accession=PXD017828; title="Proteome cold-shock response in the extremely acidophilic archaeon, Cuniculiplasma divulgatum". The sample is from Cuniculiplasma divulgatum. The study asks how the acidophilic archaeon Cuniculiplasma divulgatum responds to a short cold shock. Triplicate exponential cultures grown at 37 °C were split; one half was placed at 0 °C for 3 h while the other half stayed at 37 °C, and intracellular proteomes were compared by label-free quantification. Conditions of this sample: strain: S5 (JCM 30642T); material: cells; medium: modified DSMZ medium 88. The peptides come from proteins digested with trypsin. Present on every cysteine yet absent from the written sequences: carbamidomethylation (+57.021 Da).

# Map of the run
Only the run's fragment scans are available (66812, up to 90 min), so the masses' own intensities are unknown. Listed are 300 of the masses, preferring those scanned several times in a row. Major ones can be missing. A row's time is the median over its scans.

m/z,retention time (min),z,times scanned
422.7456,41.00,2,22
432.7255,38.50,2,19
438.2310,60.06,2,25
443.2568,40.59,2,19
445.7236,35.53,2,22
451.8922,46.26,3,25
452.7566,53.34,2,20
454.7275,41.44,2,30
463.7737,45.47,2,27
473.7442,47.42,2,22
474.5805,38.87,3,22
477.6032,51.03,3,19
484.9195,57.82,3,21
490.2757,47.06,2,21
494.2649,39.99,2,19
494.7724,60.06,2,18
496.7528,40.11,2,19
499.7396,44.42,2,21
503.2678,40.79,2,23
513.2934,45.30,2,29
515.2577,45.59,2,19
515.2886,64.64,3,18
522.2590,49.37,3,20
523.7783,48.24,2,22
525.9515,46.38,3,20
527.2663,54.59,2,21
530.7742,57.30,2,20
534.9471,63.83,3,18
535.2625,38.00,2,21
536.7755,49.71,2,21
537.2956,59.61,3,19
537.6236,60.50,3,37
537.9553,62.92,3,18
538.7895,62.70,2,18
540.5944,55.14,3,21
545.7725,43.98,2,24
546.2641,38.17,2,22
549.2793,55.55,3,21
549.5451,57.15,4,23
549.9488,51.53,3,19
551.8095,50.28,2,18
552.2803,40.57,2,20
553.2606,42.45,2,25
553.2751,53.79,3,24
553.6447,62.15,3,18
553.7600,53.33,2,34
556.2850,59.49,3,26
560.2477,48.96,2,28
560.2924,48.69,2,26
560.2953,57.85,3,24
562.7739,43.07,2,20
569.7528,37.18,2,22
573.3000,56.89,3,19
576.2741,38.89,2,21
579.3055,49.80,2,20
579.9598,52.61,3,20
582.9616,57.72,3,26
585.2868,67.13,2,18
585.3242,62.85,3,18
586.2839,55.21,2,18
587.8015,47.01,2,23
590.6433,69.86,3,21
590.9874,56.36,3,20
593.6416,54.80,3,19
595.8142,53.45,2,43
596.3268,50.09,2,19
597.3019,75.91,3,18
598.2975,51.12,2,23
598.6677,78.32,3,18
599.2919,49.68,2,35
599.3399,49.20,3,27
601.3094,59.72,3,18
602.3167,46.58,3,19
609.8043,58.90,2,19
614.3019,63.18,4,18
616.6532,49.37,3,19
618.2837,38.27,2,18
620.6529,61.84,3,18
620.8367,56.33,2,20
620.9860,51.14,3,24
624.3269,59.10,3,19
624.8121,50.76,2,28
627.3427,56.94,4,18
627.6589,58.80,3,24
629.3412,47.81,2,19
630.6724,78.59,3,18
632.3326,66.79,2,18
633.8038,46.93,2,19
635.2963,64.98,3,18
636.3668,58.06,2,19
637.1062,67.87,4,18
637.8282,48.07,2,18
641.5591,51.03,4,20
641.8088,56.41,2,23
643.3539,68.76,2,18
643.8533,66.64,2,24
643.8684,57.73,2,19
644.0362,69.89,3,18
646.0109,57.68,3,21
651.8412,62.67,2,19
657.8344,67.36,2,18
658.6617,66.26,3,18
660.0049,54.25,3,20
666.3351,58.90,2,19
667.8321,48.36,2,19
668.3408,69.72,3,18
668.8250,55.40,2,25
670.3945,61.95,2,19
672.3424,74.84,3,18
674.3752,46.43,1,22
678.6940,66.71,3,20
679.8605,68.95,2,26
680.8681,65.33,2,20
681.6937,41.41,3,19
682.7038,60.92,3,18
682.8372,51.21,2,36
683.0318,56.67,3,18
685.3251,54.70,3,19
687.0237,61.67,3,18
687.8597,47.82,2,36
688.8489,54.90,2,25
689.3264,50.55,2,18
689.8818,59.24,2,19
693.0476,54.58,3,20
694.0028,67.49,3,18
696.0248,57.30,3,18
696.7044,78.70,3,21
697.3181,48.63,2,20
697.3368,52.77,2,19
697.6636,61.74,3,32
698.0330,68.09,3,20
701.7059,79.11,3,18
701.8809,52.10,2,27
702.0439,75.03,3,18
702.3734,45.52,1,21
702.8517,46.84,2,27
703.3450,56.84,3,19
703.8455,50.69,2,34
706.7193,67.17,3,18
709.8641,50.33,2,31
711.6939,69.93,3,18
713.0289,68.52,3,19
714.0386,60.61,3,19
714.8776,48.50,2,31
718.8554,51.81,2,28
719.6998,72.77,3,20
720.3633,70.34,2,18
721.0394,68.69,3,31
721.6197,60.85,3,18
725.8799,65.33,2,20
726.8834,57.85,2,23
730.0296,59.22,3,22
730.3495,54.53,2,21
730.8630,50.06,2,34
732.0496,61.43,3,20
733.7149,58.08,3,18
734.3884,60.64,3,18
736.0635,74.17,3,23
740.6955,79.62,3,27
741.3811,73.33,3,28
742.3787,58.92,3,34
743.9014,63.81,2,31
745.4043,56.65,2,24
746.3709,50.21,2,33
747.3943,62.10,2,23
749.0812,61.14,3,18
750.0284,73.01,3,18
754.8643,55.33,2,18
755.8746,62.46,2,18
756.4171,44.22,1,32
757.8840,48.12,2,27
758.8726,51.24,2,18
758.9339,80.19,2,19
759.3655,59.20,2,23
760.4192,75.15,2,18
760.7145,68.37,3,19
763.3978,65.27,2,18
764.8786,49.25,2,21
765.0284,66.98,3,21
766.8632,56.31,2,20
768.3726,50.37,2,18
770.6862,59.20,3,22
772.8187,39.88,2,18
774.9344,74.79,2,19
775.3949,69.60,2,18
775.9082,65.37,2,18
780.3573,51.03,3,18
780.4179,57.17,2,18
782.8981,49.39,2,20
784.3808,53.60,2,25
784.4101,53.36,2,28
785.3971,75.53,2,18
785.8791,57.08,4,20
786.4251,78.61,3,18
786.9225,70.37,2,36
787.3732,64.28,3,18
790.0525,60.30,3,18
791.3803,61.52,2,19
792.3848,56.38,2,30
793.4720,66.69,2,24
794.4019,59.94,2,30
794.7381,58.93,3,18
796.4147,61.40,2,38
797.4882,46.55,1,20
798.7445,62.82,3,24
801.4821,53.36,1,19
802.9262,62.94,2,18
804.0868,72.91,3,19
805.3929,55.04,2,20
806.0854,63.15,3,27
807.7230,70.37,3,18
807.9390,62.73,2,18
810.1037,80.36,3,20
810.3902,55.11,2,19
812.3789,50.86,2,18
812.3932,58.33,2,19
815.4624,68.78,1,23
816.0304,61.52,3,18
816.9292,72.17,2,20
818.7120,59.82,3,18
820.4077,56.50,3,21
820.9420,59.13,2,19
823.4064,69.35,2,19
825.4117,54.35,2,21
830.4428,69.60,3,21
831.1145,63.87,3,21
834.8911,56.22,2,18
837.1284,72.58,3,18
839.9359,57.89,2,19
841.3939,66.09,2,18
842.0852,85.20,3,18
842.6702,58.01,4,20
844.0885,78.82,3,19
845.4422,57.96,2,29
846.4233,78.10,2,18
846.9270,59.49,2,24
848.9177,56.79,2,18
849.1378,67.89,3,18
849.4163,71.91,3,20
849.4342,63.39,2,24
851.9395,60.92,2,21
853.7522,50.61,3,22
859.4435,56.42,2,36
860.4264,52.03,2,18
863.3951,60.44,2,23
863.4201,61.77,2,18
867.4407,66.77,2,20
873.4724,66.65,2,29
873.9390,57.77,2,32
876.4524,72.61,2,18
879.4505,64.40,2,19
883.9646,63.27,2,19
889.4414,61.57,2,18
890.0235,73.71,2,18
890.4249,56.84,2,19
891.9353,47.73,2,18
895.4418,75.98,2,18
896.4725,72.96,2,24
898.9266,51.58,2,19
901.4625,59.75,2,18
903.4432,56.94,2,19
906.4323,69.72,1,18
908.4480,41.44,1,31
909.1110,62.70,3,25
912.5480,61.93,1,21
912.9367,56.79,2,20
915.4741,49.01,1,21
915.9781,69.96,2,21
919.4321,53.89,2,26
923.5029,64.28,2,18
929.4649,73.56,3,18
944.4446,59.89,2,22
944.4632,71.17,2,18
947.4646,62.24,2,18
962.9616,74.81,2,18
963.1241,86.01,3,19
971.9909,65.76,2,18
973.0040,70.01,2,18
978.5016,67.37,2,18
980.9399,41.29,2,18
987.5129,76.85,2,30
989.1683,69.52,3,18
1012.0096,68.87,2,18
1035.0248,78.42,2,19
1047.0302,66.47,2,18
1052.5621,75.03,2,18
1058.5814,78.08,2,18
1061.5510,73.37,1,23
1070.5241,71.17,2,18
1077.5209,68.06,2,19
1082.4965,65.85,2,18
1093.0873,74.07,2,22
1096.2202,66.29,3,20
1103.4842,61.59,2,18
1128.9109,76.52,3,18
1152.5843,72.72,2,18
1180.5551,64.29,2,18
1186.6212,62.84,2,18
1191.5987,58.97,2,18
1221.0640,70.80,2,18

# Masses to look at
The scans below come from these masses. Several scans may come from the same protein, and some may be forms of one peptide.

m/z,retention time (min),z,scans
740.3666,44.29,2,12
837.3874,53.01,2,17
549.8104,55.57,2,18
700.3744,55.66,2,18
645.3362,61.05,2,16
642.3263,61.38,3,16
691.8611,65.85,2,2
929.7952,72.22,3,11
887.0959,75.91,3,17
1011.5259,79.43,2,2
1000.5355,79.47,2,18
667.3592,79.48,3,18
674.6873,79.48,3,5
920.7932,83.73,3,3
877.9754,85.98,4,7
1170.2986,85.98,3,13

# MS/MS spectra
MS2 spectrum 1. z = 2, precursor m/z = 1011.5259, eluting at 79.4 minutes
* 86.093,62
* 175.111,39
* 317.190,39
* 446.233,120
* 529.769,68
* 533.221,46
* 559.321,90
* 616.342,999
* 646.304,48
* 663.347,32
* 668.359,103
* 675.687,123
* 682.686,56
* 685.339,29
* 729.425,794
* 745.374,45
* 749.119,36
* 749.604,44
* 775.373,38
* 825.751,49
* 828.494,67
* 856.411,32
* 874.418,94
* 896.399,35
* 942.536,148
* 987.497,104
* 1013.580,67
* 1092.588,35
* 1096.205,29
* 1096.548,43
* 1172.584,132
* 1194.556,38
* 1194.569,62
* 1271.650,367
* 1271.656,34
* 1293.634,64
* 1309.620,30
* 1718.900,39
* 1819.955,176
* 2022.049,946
Ranking: {"TTTNDIVEIANVLGIEAAR and a sodium ion in place of a proton (+21.982 Da), position not fixed by the fragments": "90%"}
Source protein: DNA-directed RNA polymerase subunit Rpo1C (rpo1C, A0A1R4A8L7)
Ions assigned: 317.190 (y3); 446.233 (y4); 559.321 (y5); 616.342 (y6); 729.425 (y7); 828.494 (y8); 942.536 (y9); 1013.580 (y10); 1718.900 (y16); 1819.955 (y17); 533.221 (b5); 646.304 (b6); 745.374 (b7); 896.399 (b8); 1194.556 (b11); 1293.634 (b12); 175.111 (a2); 2022.049 (precursor)

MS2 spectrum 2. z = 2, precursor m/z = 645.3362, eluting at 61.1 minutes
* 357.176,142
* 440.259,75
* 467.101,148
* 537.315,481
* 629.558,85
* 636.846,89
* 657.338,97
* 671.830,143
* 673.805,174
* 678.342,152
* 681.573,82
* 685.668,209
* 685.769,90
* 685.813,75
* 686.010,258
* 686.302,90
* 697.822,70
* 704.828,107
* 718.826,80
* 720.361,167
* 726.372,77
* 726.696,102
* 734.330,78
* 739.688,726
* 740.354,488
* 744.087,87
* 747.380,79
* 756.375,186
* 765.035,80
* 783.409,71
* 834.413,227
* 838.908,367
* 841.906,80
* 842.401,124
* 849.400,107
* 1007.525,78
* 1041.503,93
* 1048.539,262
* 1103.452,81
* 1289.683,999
Ranking: {"LQDIMDAVSGIK": "60%"}
Source protein: DNA-directed RNA polymerase subunit Rpo1C (rpo1C, A0A1R4A8L7), if the peptide is right
Ions assigned: 1048.539 (y10); 357.176 (b3); 1289.683 (precursor)

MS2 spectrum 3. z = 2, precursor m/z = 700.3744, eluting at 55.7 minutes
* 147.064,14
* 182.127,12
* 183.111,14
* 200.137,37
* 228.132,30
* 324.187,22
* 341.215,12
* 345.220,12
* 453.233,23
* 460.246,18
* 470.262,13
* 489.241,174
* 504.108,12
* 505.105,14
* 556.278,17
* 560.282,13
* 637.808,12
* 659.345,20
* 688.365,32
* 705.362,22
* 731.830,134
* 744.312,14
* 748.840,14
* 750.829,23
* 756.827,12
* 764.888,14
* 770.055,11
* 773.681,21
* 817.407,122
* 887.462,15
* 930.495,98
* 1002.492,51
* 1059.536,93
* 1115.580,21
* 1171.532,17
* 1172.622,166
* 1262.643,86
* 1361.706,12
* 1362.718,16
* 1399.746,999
Ranking: {"QVLEIEEVDAVR": "99%"}
Source protein: DNA-directed RNA polymerase subunit Rpo1C (rpo1C, A0A1R4A8L7)
Ions assigned: 345.220 (y3); 460.246 (y4); 688.365 (y6); 817.407 (y7); 930.495 (y8); 1059.536 (y9); 1172.622 (y10); 228.132 (b2); 341.215 (b3); 470.262 (b4); 324.187 (b3-NH3); 453.233 (b4-NH3); 200.137 (a2); 1399.746 (precursor)

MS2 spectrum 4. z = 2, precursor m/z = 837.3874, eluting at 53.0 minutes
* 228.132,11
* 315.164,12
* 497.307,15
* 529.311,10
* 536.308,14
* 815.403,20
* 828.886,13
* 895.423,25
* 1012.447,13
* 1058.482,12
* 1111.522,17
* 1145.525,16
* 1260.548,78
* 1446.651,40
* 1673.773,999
Ranking: {"INSVDSYYEADLER": "90%"}
Source protein: DNA-directed RNA polymerase subunit Rpo1C (rpo1C, A0A1R4A8L7)
Ions assigned: 895.423 (y7); 1058.482 (y8); 1145.525 (y9); 1260.548 (y10); 1446.651 (y12); 228.132 (b2); 315.164 (b3); 828.886 (precursor-NH3^2); 1673.773 (precursor)

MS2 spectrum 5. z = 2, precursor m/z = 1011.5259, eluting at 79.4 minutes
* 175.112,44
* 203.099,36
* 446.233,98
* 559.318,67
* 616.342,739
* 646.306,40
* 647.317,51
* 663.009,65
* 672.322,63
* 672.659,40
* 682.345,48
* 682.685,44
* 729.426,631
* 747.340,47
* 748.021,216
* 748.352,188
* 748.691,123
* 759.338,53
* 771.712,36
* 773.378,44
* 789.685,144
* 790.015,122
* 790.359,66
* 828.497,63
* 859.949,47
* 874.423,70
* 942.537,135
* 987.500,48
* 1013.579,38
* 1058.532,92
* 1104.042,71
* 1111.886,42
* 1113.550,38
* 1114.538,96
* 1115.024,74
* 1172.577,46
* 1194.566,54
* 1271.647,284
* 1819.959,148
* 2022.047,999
The same precursor as scan 1 and at about the same time. Shared peaks include scan 1's y4, y5, y6, y7, y8, y9, y10 and y17.
Ranking: {"TTTNDIVEIANVLGIEAAR with a sodium ion in place of a proton (+21.982 Da); the site is not settled": "90%"}
Source protein: DNA-directed RNA polymerase subunit Rpo1C (rpo1C, A0A1R4A8L7)
Ions assigned: 446.233 (y4); 559.318 (y5); 616.342 (y6); 729.426 (y7); 828.497 (y8); 942.537 (y9); 1013.579 (y10); 859.949 (y16^2); 1819.959 (y17); 203.099 (b2); 646.306 (b6); 1194.566 (b11); 2022.047 (precursor)

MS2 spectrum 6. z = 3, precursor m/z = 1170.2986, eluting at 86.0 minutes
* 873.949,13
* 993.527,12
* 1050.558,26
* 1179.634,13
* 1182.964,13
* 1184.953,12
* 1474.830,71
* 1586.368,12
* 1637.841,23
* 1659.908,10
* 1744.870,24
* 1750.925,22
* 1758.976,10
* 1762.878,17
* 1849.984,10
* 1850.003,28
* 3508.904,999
Ranking: {"AGIVGETDPLTGVAENIIVGQPITLGTGAVDLVYR": "60%"}
Source protein: DNA-directed RNA polymerase subunit Rpo1C (rpo1C, A0A1R4A8L7), if the peptide is right
Ions assigned: 1050.558 (y10); 1474.830 (y14); 1659.908 (y16); 1758.976 (y17); 1637.841 (b17); 1750.925 (b18); 1849.984 (b19); 3508.904 (precursor)

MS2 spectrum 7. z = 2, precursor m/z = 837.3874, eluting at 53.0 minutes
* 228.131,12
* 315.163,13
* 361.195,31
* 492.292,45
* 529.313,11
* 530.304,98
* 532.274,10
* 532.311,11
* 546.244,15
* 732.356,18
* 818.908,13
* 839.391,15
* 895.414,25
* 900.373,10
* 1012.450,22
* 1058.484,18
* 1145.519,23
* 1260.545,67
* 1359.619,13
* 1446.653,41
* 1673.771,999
The same precursor as scan 4 and at about the same time. Shared peaks include scan 4's b2, b3, y7, y8, y9, y10 and y12.
Ranking: {"INSVDSYYEADLER": "99%"}
Source protein: DNA-directed RNA polymerase subunit Rpo1C (rpo1C, A0A1R4A8L7)
Ions assigned: 532.274 (y4); 732.356 (y6); 895.414 (y7); 1058.484 (y8); 1145.519 (y9); 1260.545 (y10); 1359.619 (y11); 1446.653 (y12); 228.131 (b2); 315.163 (b3); 1673.771 (precursor)

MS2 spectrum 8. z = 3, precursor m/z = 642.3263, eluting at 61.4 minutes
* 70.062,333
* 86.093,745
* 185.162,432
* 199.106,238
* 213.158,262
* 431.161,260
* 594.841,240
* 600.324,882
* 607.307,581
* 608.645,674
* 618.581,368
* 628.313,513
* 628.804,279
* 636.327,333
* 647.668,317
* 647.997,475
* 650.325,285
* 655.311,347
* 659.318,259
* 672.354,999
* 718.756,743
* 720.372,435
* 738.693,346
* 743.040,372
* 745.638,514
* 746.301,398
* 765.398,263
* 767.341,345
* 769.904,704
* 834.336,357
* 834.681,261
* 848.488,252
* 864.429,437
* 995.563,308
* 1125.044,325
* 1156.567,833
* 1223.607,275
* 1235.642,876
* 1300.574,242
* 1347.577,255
Ranking: {"TPSTPSMDIFLKPEYAK": "90%"}
Source protein: DNA-directed RNA polymerase subunit Rpo1C (rpo1C, A0A1R4A8L7)
Ions assigned: 607.307 (y5); 848.488 (y7); 995.563 (y8); 769.904 (y13^2); 608.645 (y16^3); 199.106 (b2); 636.327 (precursor-H2O^3)

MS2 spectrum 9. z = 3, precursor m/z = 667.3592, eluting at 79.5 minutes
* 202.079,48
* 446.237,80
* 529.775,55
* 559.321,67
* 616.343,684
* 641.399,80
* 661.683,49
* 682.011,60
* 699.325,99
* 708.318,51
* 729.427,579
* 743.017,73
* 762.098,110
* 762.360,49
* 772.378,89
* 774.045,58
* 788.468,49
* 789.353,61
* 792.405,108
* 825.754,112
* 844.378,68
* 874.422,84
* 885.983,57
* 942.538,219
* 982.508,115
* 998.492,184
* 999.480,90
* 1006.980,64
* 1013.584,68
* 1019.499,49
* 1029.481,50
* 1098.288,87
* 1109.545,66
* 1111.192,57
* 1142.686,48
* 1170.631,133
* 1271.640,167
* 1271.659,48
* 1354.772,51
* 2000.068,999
Compared with scan 1, the neutral mass is about 21.98 Da lighter. The peaks in common include that scan's y4, y5, y6, y7, y9 and y10. Shifted by that mass: that scan's b8 to 874.422, b12 to 1271.640.
Ranking: {"TTTNDIVEIANVLGIEAAR": "90%"}
Source protein: DNA-directed RNA polymerase subunit Rpo1C (rpo1C, A0A1R4A8L7)
Ions assigned: 446.237 (y4); 559.321 (y5); 616.343 (y6); 729.427 (y7); 942.538 (y9); 1013.584 (y10); 1354.772 (y13); 874.422 (b8); 1271.640 (b12); 661.683 (precursor-NH3^3); 2000.068 (precursor)

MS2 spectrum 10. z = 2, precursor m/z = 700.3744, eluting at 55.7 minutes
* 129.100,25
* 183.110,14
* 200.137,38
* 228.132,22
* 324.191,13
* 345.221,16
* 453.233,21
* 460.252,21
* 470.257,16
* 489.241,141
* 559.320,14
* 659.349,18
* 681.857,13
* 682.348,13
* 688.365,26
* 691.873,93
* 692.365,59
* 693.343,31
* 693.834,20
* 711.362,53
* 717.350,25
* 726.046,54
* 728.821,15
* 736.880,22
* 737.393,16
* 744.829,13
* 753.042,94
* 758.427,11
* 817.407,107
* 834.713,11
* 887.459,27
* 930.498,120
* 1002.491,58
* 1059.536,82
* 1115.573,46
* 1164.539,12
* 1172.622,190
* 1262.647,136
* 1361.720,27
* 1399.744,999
Same precursor as scan 3 and at about the same time. Shared peaks include that scan's b4, y3, y4, y6, y7, y8, y9 and y10.
Ranking: {"QVLEIEEVDAVR": "99%"}
Source protein: DNA-directed RNA polymerase subunit Rpo1C (rpo1C, A0A1R4A8L7)
Ions assigned: 345.221 (y3); 460.252 (y4); 559.320 (y5); 688.365 (y6); 817.407 (y7); 930.498 (y8); 1059.536 (y9); 1172.622 (y10); 228.132 (b2); 470.257 (b4); 324.191 (b3-NH3); 453.233 (b4-NH3); 200.137 (a2); 691.873 (precursor-NH3^2); 1399.744 (precursor)

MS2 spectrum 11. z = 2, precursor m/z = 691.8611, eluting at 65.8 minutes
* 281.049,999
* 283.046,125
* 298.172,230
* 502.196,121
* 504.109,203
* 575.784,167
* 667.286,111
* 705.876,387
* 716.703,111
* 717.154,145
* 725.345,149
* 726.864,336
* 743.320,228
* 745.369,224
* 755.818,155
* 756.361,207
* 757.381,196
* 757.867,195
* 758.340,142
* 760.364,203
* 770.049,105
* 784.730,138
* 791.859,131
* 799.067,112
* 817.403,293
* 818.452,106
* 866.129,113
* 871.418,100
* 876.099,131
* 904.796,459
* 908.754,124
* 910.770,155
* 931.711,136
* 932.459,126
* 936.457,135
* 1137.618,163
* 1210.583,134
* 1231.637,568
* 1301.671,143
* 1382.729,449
Ranking: {"(pyro)-QVLEIEEVDAVR": "60%"}
Source protein: DNA-directed RNA polymerase subunit Rpo1C (rpo1C, A0A1R4A8L7), if the peptide is right
Ions assigned: 817.403 (y7)

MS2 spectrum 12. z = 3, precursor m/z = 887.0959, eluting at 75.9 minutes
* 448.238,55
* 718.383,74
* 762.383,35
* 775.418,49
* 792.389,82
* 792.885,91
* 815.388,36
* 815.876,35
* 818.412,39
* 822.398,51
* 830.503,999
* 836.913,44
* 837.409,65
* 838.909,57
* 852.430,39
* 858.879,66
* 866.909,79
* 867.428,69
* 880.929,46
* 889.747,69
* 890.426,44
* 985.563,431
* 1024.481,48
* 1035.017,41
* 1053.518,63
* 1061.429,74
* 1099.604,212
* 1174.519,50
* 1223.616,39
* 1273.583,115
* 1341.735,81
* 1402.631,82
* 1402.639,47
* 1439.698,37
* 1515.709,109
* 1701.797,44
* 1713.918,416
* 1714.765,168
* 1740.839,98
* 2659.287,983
Ranking: {"SGNVAYAVDFPVSEGIEEAYISVDK": "90%"}
Source protein: DNA-directed RNA polymerase subunit Rpo1C (rpo1C, A0A1R4A8L7)
Ions assigned: 448.238 (y4); 1053.518 (y9); 1223.616 (y11); 1439.698 (y13); 818.412 (y15^2); 762.383 (b8); 1024.481 (b10); 2659.287 (precursor)

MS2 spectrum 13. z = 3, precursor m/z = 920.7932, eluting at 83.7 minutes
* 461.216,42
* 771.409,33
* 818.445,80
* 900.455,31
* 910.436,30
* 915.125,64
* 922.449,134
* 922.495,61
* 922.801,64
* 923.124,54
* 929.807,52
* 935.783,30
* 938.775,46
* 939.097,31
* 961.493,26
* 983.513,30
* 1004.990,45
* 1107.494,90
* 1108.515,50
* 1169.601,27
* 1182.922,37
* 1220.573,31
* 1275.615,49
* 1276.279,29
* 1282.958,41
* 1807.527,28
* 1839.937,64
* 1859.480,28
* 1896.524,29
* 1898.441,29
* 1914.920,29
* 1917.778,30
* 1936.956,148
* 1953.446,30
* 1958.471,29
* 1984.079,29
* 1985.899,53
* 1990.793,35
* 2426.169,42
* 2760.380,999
Ranking: {"QIDPFEAVGIIAAQSIGEPGTQMTMR": "60%"}
Source protein: DNA-directed RNA polymerase subunit Rpo1C (rpo1C, A0A1R4A8L7), if the peptide is right
Ions assigned: 461.216 (y8^2); 1107.494 (y10); 1220.573 (y11); 900.455 (b8); 1839.937 (b18); 922.449 (y18-NH3^2); 915.125 (precursor-NH3^3)

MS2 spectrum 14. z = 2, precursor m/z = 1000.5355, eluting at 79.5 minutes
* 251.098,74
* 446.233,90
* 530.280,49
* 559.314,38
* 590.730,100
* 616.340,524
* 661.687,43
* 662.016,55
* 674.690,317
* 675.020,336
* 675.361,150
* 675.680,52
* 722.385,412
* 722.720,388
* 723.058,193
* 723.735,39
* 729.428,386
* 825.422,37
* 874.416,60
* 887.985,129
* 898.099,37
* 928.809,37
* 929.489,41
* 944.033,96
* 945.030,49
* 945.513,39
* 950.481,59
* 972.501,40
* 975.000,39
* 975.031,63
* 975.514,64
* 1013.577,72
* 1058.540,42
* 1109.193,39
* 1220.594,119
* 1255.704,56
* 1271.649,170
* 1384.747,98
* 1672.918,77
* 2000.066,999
The same neutral mass as scan 9, in a different charge state and at about the same time. The peaks in common include scan 9's b8, b12, y4, y6, y7 and y10.
Ranking: {"TTTNDIVEIANVLGIEAAR": "90%"}
Source protein: DNA-directed RNA polymerase subunit Rpo1C (rpo1C, A0A1R4A8L7)
Ions assigned: 446.233 (y4); 616.340 (y6); 729.428 (y7); 1013.577 (y10); 1255.704 (y12); 874.416 (b8); 1058.540 (b10); 1271.649 (b12); 1384.747 (b13); 2000.066 (precursor)

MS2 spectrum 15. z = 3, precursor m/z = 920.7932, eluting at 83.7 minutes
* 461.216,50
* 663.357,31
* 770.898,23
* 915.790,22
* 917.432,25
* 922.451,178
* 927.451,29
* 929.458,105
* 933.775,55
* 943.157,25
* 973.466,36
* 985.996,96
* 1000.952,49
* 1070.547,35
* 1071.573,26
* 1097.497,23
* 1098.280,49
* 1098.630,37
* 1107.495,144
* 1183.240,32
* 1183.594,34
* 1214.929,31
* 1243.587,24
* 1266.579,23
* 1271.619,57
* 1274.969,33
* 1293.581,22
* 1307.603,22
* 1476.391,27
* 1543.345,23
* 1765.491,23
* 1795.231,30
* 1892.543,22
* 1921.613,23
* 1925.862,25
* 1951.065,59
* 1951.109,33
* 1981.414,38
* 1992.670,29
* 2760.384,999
Ranking: {"QIDPFEAVGIIAAQSIGEPGTQMTMR": "60%"}
Source protein: DNA-directed RNA polymerase subunit Rpo1C (rpo1C, A0A1R4A8L7), if the peptide is right
Ions assigned: 461.216 (y8^2); 1107.495 (y10); 1307.603 (y12); 1070.547 (b10); 922.451 (y18-NH3^2); 2760.384 (precursor)

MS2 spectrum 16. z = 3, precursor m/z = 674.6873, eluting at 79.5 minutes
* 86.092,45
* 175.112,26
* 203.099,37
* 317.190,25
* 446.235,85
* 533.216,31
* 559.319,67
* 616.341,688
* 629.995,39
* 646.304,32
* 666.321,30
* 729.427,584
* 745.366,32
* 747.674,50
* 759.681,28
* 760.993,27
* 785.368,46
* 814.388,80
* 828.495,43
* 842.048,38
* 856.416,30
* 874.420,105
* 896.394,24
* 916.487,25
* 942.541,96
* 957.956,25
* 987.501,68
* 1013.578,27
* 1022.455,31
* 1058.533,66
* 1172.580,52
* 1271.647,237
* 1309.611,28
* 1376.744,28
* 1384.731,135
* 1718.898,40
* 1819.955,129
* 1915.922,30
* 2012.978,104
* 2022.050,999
Same neutral mass as scan 1, in a different charge state and at about the same time. Recurring here: that scan's y5, y6, y7, y8, y9, y10, y16 and y17.
Ranking: {"TTTNDIVEIANVLGIEAAR + a sodium ion in place of a proton (+21.982 Da) (site open)": "90%"}
Source protein: DNA-directed RNA polymerase subunit Rpo1C (rpo1C, A0A1R4A8L7)
Ions assigned: 317.190 (y3); 446.235 (y4); 559.319 (y5); 616.341 (y6); 729.427 (y7); 828.495 (y8); 942.541 (y9); 1013.578 (y10); 1376.744 (y13); 1718.898 (y16); 1819.955 (y17); 203.099 (b2); 533.216 (b5); 646.304 (b6); 745.366 (b7); 896.394 (b8); 2022.050 (precursor)

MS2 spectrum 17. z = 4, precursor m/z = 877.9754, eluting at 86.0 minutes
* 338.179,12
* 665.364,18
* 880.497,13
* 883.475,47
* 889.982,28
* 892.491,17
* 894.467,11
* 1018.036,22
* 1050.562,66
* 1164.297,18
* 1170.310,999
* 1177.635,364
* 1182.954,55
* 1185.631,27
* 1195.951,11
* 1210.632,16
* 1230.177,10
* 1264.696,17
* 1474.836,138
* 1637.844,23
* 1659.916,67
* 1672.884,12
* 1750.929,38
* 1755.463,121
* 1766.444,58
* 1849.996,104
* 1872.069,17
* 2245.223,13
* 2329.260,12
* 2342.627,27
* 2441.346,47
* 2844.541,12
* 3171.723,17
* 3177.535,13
Ranking: {"AGIVGETDPLTGVAENIIVGQPITLGTGAVDLVYR": "90%"}
Source protein: DNA-directed RNA polymerase subunit Rpo1C (rpo1C, A0A1R4A8L7)
Ions assigned: 665.364 (y5); 892.491 (y8); 1050.562 (y10); 1264.696 (y12); 1474.836 (y14); 1659.916 (y16); 1872.069 (y18); 1210.632 (b13); 1637.844 (b17); 1750.929 (b18); 1849.996 (b19); 2245.223 (b23); 2844.541 (b30); 3171.723 (b33); 2441.346 (b25-H2O); 1170.310 (precursor^3)

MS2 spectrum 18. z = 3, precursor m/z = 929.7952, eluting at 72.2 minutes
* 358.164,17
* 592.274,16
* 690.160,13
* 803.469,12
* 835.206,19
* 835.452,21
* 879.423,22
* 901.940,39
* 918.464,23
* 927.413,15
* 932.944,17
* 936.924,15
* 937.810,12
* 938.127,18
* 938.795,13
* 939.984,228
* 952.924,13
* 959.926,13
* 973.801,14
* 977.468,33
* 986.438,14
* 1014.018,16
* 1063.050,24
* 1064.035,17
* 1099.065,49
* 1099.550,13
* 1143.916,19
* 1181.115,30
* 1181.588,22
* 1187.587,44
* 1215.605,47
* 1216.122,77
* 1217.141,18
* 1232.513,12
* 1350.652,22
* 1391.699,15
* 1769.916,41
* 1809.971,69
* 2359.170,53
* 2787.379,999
Ranking: {"SGNVAYAVDFPVSEGIEEAYISVDKK": "60%"}
Source protein: DNA-directed RNA polymerase subunit Rpo1C (rpo1C, A0A1R4A8L7), if the peptide is right
Ions assigned: 1181.588 (y10); 1063.050 (y19^2); 2359.170 (y21); 1215.605 (y22^2); 1350.652 (y25^2); 592.274 (b6); 835.452 (y7-NH3); 2787.379 (precursor)

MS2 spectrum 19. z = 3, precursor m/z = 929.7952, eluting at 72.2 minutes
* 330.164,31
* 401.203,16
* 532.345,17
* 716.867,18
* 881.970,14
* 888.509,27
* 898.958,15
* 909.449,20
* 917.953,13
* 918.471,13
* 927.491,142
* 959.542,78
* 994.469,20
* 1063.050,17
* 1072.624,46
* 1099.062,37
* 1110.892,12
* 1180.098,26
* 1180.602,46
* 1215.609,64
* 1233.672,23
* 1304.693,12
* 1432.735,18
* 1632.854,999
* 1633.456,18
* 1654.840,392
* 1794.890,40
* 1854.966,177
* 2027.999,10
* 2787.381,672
Ranking: {"SGNVAYAVDFPVSEGIEEAYISVDKK": "60%"}
Source protein: DNA-directed RNA polymerase subunit Rpo1C (rpo1C, A0A1R4A8L7), if the peptide is right
Ions assigned: 1063.050 (y19^2); 1180.098 (y21^2); 1215.609 (y22^2); 2787.381 (precursor); 1180.602 (y21^2 iso1)

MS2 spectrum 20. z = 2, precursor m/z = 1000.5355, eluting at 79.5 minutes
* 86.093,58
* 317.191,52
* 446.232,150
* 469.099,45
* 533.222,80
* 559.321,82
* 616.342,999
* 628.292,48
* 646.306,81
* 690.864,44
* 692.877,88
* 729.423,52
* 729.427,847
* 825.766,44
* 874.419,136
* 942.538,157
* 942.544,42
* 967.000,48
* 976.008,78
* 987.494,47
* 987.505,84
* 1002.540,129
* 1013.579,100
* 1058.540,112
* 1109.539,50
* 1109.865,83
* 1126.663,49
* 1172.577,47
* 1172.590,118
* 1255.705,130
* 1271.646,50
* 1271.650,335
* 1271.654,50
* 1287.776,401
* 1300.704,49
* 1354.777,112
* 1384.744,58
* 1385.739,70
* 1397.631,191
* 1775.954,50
Same precursor as scan 14 and at about the same time. The peaks in common include that scan's b10, b12, b13, y4, y6, y7, y10 and y12.
Ranking: {"TTTNDIVEIANVLGIEAAR": "99%"}
Source protein: DNA-directed RNA polymerase subunit Rpo1C (rpo1C, A0A1R4A8L7)
Ions assigned: 317.191 (y3); 446.232 (y4); 559.321 (y5); 616.342 (y6); 729.427 (y7); 942.538 (y9); 1013.579 (y10); 1126.663 (y11); 1255.705 (y12); 1354.777 (y13); 533.222 (b5); 646.306 (b6); 874.419 (b8); 987.505 (b9); 1058.540 (b10); 1172.577 (b11); 1271.650 (b12); 1384.744 (b13); 628.292 (b6-H2O); 1385.739 (b13 iso1)

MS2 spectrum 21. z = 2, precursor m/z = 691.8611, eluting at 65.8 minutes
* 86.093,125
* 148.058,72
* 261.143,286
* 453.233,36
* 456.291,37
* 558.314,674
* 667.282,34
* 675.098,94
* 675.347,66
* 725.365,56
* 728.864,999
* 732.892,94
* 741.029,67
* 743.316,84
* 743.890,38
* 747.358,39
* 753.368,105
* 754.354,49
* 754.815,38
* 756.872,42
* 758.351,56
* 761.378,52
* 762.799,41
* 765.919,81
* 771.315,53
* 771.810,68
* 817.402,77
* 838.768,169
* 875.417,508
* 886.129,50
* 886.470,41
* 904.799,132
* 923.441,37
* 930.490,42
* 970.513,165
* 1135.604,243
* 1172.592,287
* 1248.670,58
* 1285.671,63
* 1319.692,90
Compared with scan 3, this peptide measures about 17.03 Da lighter. Recurring here: that scan's y7 and y8. Moved by the same mass: scan 3's b4 to 453.233.
Ranking: {"(pyro)-QVLEIEEVDAVR": "90%"}
Source protein: DNA-directed RNA polymerase subunit Rpo1C (rpo1C, A0A1R4A8L7)
Ions assigned: 817.402 (y7); 930.490 (y8); 1172.592 (y10); 453.233 (b4)

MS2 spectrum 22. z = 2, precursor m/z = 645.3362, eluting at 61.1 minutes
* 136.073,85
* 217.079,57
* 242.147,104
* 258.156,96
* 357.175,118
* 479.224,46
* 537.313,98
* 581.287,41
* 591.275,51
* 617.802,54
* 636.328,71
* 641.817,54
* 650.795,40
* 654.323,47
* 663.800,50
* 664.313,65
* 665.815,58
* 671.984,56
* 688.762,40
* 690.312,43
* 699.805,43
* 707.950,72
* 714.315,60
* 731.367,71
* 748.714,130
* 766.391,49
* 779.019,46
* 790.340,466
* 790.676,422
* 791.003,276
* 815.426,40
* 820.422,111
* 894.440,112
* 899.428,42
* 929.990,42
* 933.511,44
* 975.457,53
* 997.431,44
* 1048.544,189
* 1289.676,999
Ranking: {"LQDIMDAVSGIK": "90%"}
Source protein: DNA-directed RNA polymerase subunit Rpo1C (rpo1C, A0A1R4A8L7)
Ions assigned: 820.422 (y8); 933.511 (y9); 1048.544 (y10); 242.147 (b2); 357.175 (b3); 636.328 (precursor-H2O^2); 1289.676 (precursor)

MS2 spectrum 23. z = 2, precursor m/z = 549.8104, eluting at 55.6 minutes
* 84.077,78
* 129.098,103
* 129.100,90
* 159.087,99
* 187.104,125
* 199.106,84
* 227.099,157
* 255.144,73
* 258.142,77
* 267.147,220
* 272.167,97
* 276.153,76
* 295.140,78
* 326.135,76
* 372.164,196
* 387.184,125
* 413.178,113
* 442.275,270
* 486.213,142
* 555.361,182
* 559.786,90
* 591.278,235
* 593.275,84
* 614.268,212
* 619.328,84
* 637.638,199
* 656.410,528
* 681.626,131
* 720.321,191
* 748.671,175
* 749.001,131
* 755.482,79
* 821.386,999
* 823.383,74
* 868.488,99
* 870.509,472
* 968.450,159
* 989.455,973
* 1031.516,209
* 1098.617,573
Ranking: {"EVDVTLGLPR": "99%"}
Source protein: DNA-directed RNA polymerase subunit Rpo1C (rpo1C, A0A1R4A8L7)
Ions assigned: 272.167 (y2); 442.275 (y4); 555.361 (y5); 656.410 (y6); 755.482 (y7); 870.509 (y8); 255.144 (y2-NH3); 326.135 (b3-H2O); 1098.617 (precursor)

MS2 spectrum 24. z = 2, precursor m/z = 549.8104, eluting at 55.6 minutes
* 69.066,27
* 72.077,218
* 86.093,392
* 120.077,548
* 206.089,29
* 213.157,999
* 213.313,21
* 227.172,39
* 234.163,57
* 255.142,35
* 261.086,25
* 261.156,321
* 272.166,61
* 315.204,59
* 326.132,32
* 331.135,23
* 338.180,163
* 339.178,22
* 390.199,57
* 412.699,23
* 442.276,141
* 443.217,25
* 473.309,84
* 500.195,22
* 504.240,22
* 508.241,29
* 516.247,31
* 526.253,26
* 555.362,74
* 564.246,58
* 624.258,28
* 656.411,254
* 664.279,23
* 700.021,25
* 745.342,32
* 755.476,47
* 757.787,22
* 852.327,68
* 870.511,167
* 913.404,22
Same precursor as scan 23 and at about the same time. Shared peaks include that scan's y4, y5, y6, y7 and y8.
Ranking: {"EVDVTLGLPR": "99%"}
Source protein: DNA-directed RNA polymerase subunit Rpo1C (rpo1C, A0A1R4A8L7)
Ions assigned: 442.276 (y4); 555.362 (y5); 656.411 (y6); 755.476 (y7); 870.511 (y8); 443.217 (b4); 255.142 (y2-NH3); 326.132 (b3-H2O); 526.253 (b5-H2O)

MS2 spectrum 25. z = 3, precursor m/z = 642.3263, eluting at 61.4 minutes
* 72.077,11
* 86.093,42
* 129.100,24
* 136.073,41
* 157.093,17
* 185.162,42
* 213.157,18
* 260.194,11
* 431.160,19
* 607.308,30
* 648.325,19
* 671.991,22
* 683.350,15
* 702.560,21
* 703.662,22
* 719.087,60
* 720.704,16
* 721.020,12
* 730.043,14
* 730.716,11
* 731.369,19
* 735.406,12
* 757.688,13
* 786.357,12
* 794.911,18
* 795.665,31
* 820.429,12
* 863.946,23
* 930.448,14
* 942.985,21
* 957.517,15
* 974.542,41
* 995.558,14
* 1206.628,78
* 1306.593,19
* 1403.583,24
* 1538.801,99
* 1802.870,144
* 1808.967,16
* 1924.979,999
Ranking: {"TPSTPSMDIFLKPEYAK": "90%"}
Source protein: DNA-directed RNA polymerase subunit Rpo1C (rpo1C, A0A1R4A8L7)
Ions assigned: 607.308 (y5); 735.406 (y6); 995.558 (y8); 1538.801 (y13); 820.429 (y14^2); 863.946 (y15^2); 1924.979 (precursor)

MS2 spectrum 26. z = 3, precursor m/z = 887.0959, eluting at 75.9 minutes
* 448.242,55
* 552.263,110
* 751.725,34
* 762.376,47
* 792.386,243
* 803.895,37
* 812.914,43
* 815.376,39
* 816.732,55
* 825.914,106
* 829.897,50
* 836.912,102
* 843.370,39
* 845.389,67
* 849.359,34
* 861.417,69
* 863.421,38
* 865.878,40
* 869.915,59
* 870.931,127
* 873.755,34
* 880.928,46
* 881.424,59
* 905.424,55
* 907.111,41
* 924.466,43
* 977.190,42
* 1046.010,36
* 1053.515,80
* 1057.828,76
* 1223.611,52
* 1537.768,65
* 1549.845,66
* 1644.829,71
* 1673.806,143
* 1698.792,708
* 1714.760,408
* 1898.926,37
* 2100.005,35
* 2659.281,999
Same precursor as scan 12 and at about the same time. Shared peaks include that scan's b8, y4, y9 and y11.
Ranking: {"SGNVAYAVDFPVSEGIEEAYISVDK": "60%"}
Source protein: DNA-directed RNA polymerase subunit Rpo1C (rpo1C, A0A1R4A8L7), if the peptide is right
Ions assigned: 448.242 (y4); 924.466 (y8); 1053.515 (y9); 1223.611 (y11); 762.376 (b8); 881.424 (precursor-NH3^3); 2659.281 (precursor)

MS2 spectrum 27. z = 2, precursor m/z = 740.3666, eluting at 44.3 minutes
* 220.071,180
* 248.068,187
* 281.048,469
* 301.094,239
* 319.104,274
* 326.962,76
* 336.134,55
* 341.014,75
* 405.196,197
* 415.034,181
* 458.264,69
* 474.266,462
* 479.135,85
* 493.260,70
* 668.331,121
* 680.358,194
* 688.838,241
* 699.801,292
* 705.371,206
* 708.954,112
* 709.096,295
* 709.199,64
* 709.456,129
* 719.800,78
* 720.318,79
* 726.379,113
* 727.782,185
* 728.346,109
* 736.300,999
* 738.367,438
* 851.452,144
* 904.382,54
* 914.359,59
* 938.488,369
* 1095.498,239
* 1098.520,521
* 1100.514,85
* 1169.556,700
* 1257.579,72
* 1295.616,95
Ranking: {"IASISSYEQQPEK": "60%"}
Source protein: DNA-directed RNA polymerase subunit Rpo1C (rpo1C, A0A1R4A8L7), if the peptide is right
Ions assigned: 1095.498 (y9); 1295.616 (y11)

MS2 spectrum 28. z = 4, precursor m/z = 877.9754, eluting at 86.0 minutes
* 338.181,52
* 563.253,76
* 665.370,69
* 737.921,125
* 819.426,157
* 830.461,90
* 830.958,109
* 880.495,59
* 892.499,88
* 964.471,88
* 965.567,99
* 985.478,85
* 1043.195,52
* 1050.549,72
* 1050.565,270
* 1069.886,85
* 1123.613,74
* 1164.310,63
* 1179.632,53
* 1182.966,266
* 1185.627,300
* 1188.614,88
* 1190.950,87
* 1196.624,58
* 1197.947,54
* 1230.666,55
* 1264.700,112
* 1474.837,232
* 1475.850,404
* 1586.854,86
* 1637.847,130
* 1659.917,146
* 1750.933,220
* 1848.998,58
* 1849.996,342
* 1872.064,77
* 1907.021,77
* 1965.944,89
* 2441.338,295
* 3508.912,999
The same precursor as scan 17 and at about the same time. Shared peaks include scan 17's b19, y5, y8, y10, y12, y14, y16 and y18.
Ranking: {"AGIVGETDPLTGVAENIIVGQPITLGTGAVDLVYR": "90%"}
Source protein: DNA-directed RNA polymerase subunit Rpo1C (rpo1C, A0A1R4A8L7)
Ions assigned: 338.181 (y2); 665.370 (y5); 892.499 (y8); 1050.565 (y10); 1264.700 (y12); 1474.837 (y14); 737.921 (y14^2); 1659.917 (y16); 830.461 (y16^2); 1872.064 (y18); 1637.847 (b17); 1750.933 (b18); 1849.996 (b19); 1907.021 (b20); 2441.338 (b25-H2O); 3508.912 (precursor); 830.958 (y16^2 iso1); 1475.850 (y14 iso1)

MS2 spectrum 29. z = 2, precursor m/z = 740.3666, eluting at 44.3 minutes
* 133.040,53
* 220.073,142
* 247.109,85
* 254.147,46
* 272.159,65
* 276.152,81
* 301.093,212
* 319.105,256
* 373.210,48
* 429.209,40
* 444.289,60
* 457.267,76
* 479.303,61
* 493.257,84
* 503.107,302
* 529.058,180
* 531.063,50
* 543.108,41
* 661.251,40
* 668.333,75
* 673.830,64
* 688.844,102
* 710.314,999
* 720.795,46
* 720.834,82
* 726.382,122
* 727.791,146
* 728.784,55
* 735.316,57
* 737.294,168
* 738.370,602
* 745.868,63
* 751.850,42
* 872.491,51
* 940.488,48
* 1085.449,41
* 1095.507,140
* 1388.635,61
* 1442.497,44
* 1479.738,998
Ranking: {"IASISSYEQQPEK": "90%"}
Source protein: DNA-directed RNA polymerase subunit Rpo1C (rpo1C, A0A1R4A8L7)
Ions assigned: 276.152 (y2); 373.210 (y3); 1095.507 (y9); 272.159 (b3); 254.147 (b3-H2O); 1479.738 (precursor)

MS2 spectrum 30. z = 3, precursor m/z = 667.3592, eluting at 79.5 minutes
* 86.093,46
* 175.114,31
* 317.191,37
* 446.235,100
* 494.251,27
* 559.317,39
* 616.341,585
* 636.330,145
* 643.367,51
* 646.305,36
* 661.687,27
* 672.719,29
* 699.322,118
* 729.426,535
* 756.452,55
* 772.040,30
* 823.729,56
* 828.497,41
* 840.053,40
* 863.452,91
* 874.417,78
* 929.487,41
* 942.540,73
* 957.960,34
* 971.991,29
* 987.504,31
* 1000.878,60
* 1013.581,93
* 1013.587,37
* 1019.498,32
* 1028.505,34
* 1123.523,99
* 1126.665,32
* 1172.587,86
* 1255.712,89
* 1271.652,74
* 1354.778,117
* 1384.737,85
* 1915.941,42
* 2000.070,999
The same precursor as scan 9 and at about the same time. Shared peaks include scan 9's b12, y4, y5, y6, y7, y9, y10 and y13.
Ranking: {"TTTNDIVEIANVLGIEAAR": "99%"}
Source protein: DNA-directed RNA polymerase subunit Rpo1C (rpo1C, A0A1R4A8L7)
Ions assigned: 317.191 (y3); 446.235 (y4); 559.317 (y5); 616.341 (y6); 729.426 (y7); 828.497 (y8); 942.540 (y9); 1013.581 (y10); 1126.665 (y11); 1255.712 (y12); 1354.778 (y13); 646.305 (b6); 874.417 (b8); 987.504 (b9); 1172.587 (b11); 1271.652 (b12); 1384.737 (b13); 661.687 (precursor-NH3^3); 2000.070 (precursor)

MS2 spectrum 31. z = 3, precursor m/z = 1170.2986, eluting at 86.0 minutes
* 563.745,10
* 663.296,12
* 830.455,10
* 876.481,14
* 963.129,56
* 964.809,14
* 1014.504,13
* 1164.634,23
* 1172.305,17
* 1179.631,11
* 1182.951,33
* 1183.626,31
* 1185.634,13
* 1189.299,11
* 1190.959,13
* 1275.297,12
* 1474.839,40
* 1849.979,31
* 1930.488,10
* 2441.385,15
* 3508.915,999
Same neutral mass as scan 28, in a different charge state and at about the same time. The peaks in common include scan 28's b19, y14 and y16^2.
Ranking: {"AGIVGETDPLTGVAENIIVGQPITLGTGAVDLVYR": "60%"}
Source protein: DNA-directed RNA polymerase subunit Rpo1C (rpo1C, A0A1R4A8L7), if the peptide is right
Ions assigned: 1474.839 (y14); 830.455 (y16^2); 1849.979 (b19); 1164.634 (precursor-NH3^3)

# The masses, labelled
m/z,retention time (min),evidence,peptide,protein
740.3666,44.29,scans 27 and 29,IASISSYEQQPEK,rpo1C
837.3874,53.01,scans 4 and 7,INSVDSYYEADLER,rpo1C
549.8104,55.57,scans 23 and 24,EVDVTLGLPR,rpo1C
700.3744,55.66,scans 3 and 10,QVLEIEEVDAVR,rpo1C
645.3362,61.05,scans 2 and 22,LQDIMDAVSGIK,rpo1C
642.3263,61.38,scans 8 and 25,TPSTPSMDIFLKPEYAK,rpo1C
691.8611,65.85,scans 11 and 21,(pyro)-QVLEIEEVDAVR,rpo1C
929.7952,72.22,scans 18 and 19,SGNVAYAVDFPVSEGIEEAYISVDKK (uncertain),"rpo1C, if the peptide is right"
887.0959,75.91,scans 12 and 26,SGNVAYAVDFPVSEGIEEAYISVDK,rpo1C
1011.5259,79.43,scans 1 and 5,TTTNDIVEIANVLGIEAAR with a sodium ion in place of a proton (+21.982 Da) (unlocalised),rpo1C
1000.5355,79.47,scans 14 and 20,TTTNDIVEIANVLGIEAAR,rpo1C
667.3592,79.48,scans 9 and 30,TTTNDIVEIANVLGIEAAR,rpo1C
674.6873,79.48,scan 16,"TTTNDIVEIANVLGIEAAR and a sodium ion in place of a proton (+21.982 Da), position not fixed by the fragments",rpo1C
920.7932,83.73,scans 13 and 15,QIDPFEAVGIIAAQSIGEPGTQMTMR (uncertain),"rpo1C, if the peptide is right"
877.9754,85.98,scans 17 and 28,AGIVGETDPLTGVAENIIVGQPITLGTGAVDLVYR,rpo1C
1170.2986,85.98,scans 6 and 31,AGIVGETDPLTGVAENIIVGQPITLGTGAVDLVYR (uncertain),"rpo1C, if the peptide is right"

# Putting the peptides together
- Scans 1, 3, 4, 5, 7, 8, 9, 10, 12, 14, 16, 17, 20, 21, 22, 23, 24, 25, 28, 29 and 30: 9 peptides of DNA-directed RNA polymerase subunit Rpo1C (rpo1C, A0A1R4A8L7). These scans cover residues 20-44, 53-65, 116-129, 229-238, 248-264, 312-323, 389-419 and 486-520 of its 528 residues. Scans 2, 6, 11, 13, 15, 18, 19, 26, 27 and 31 may belong here too.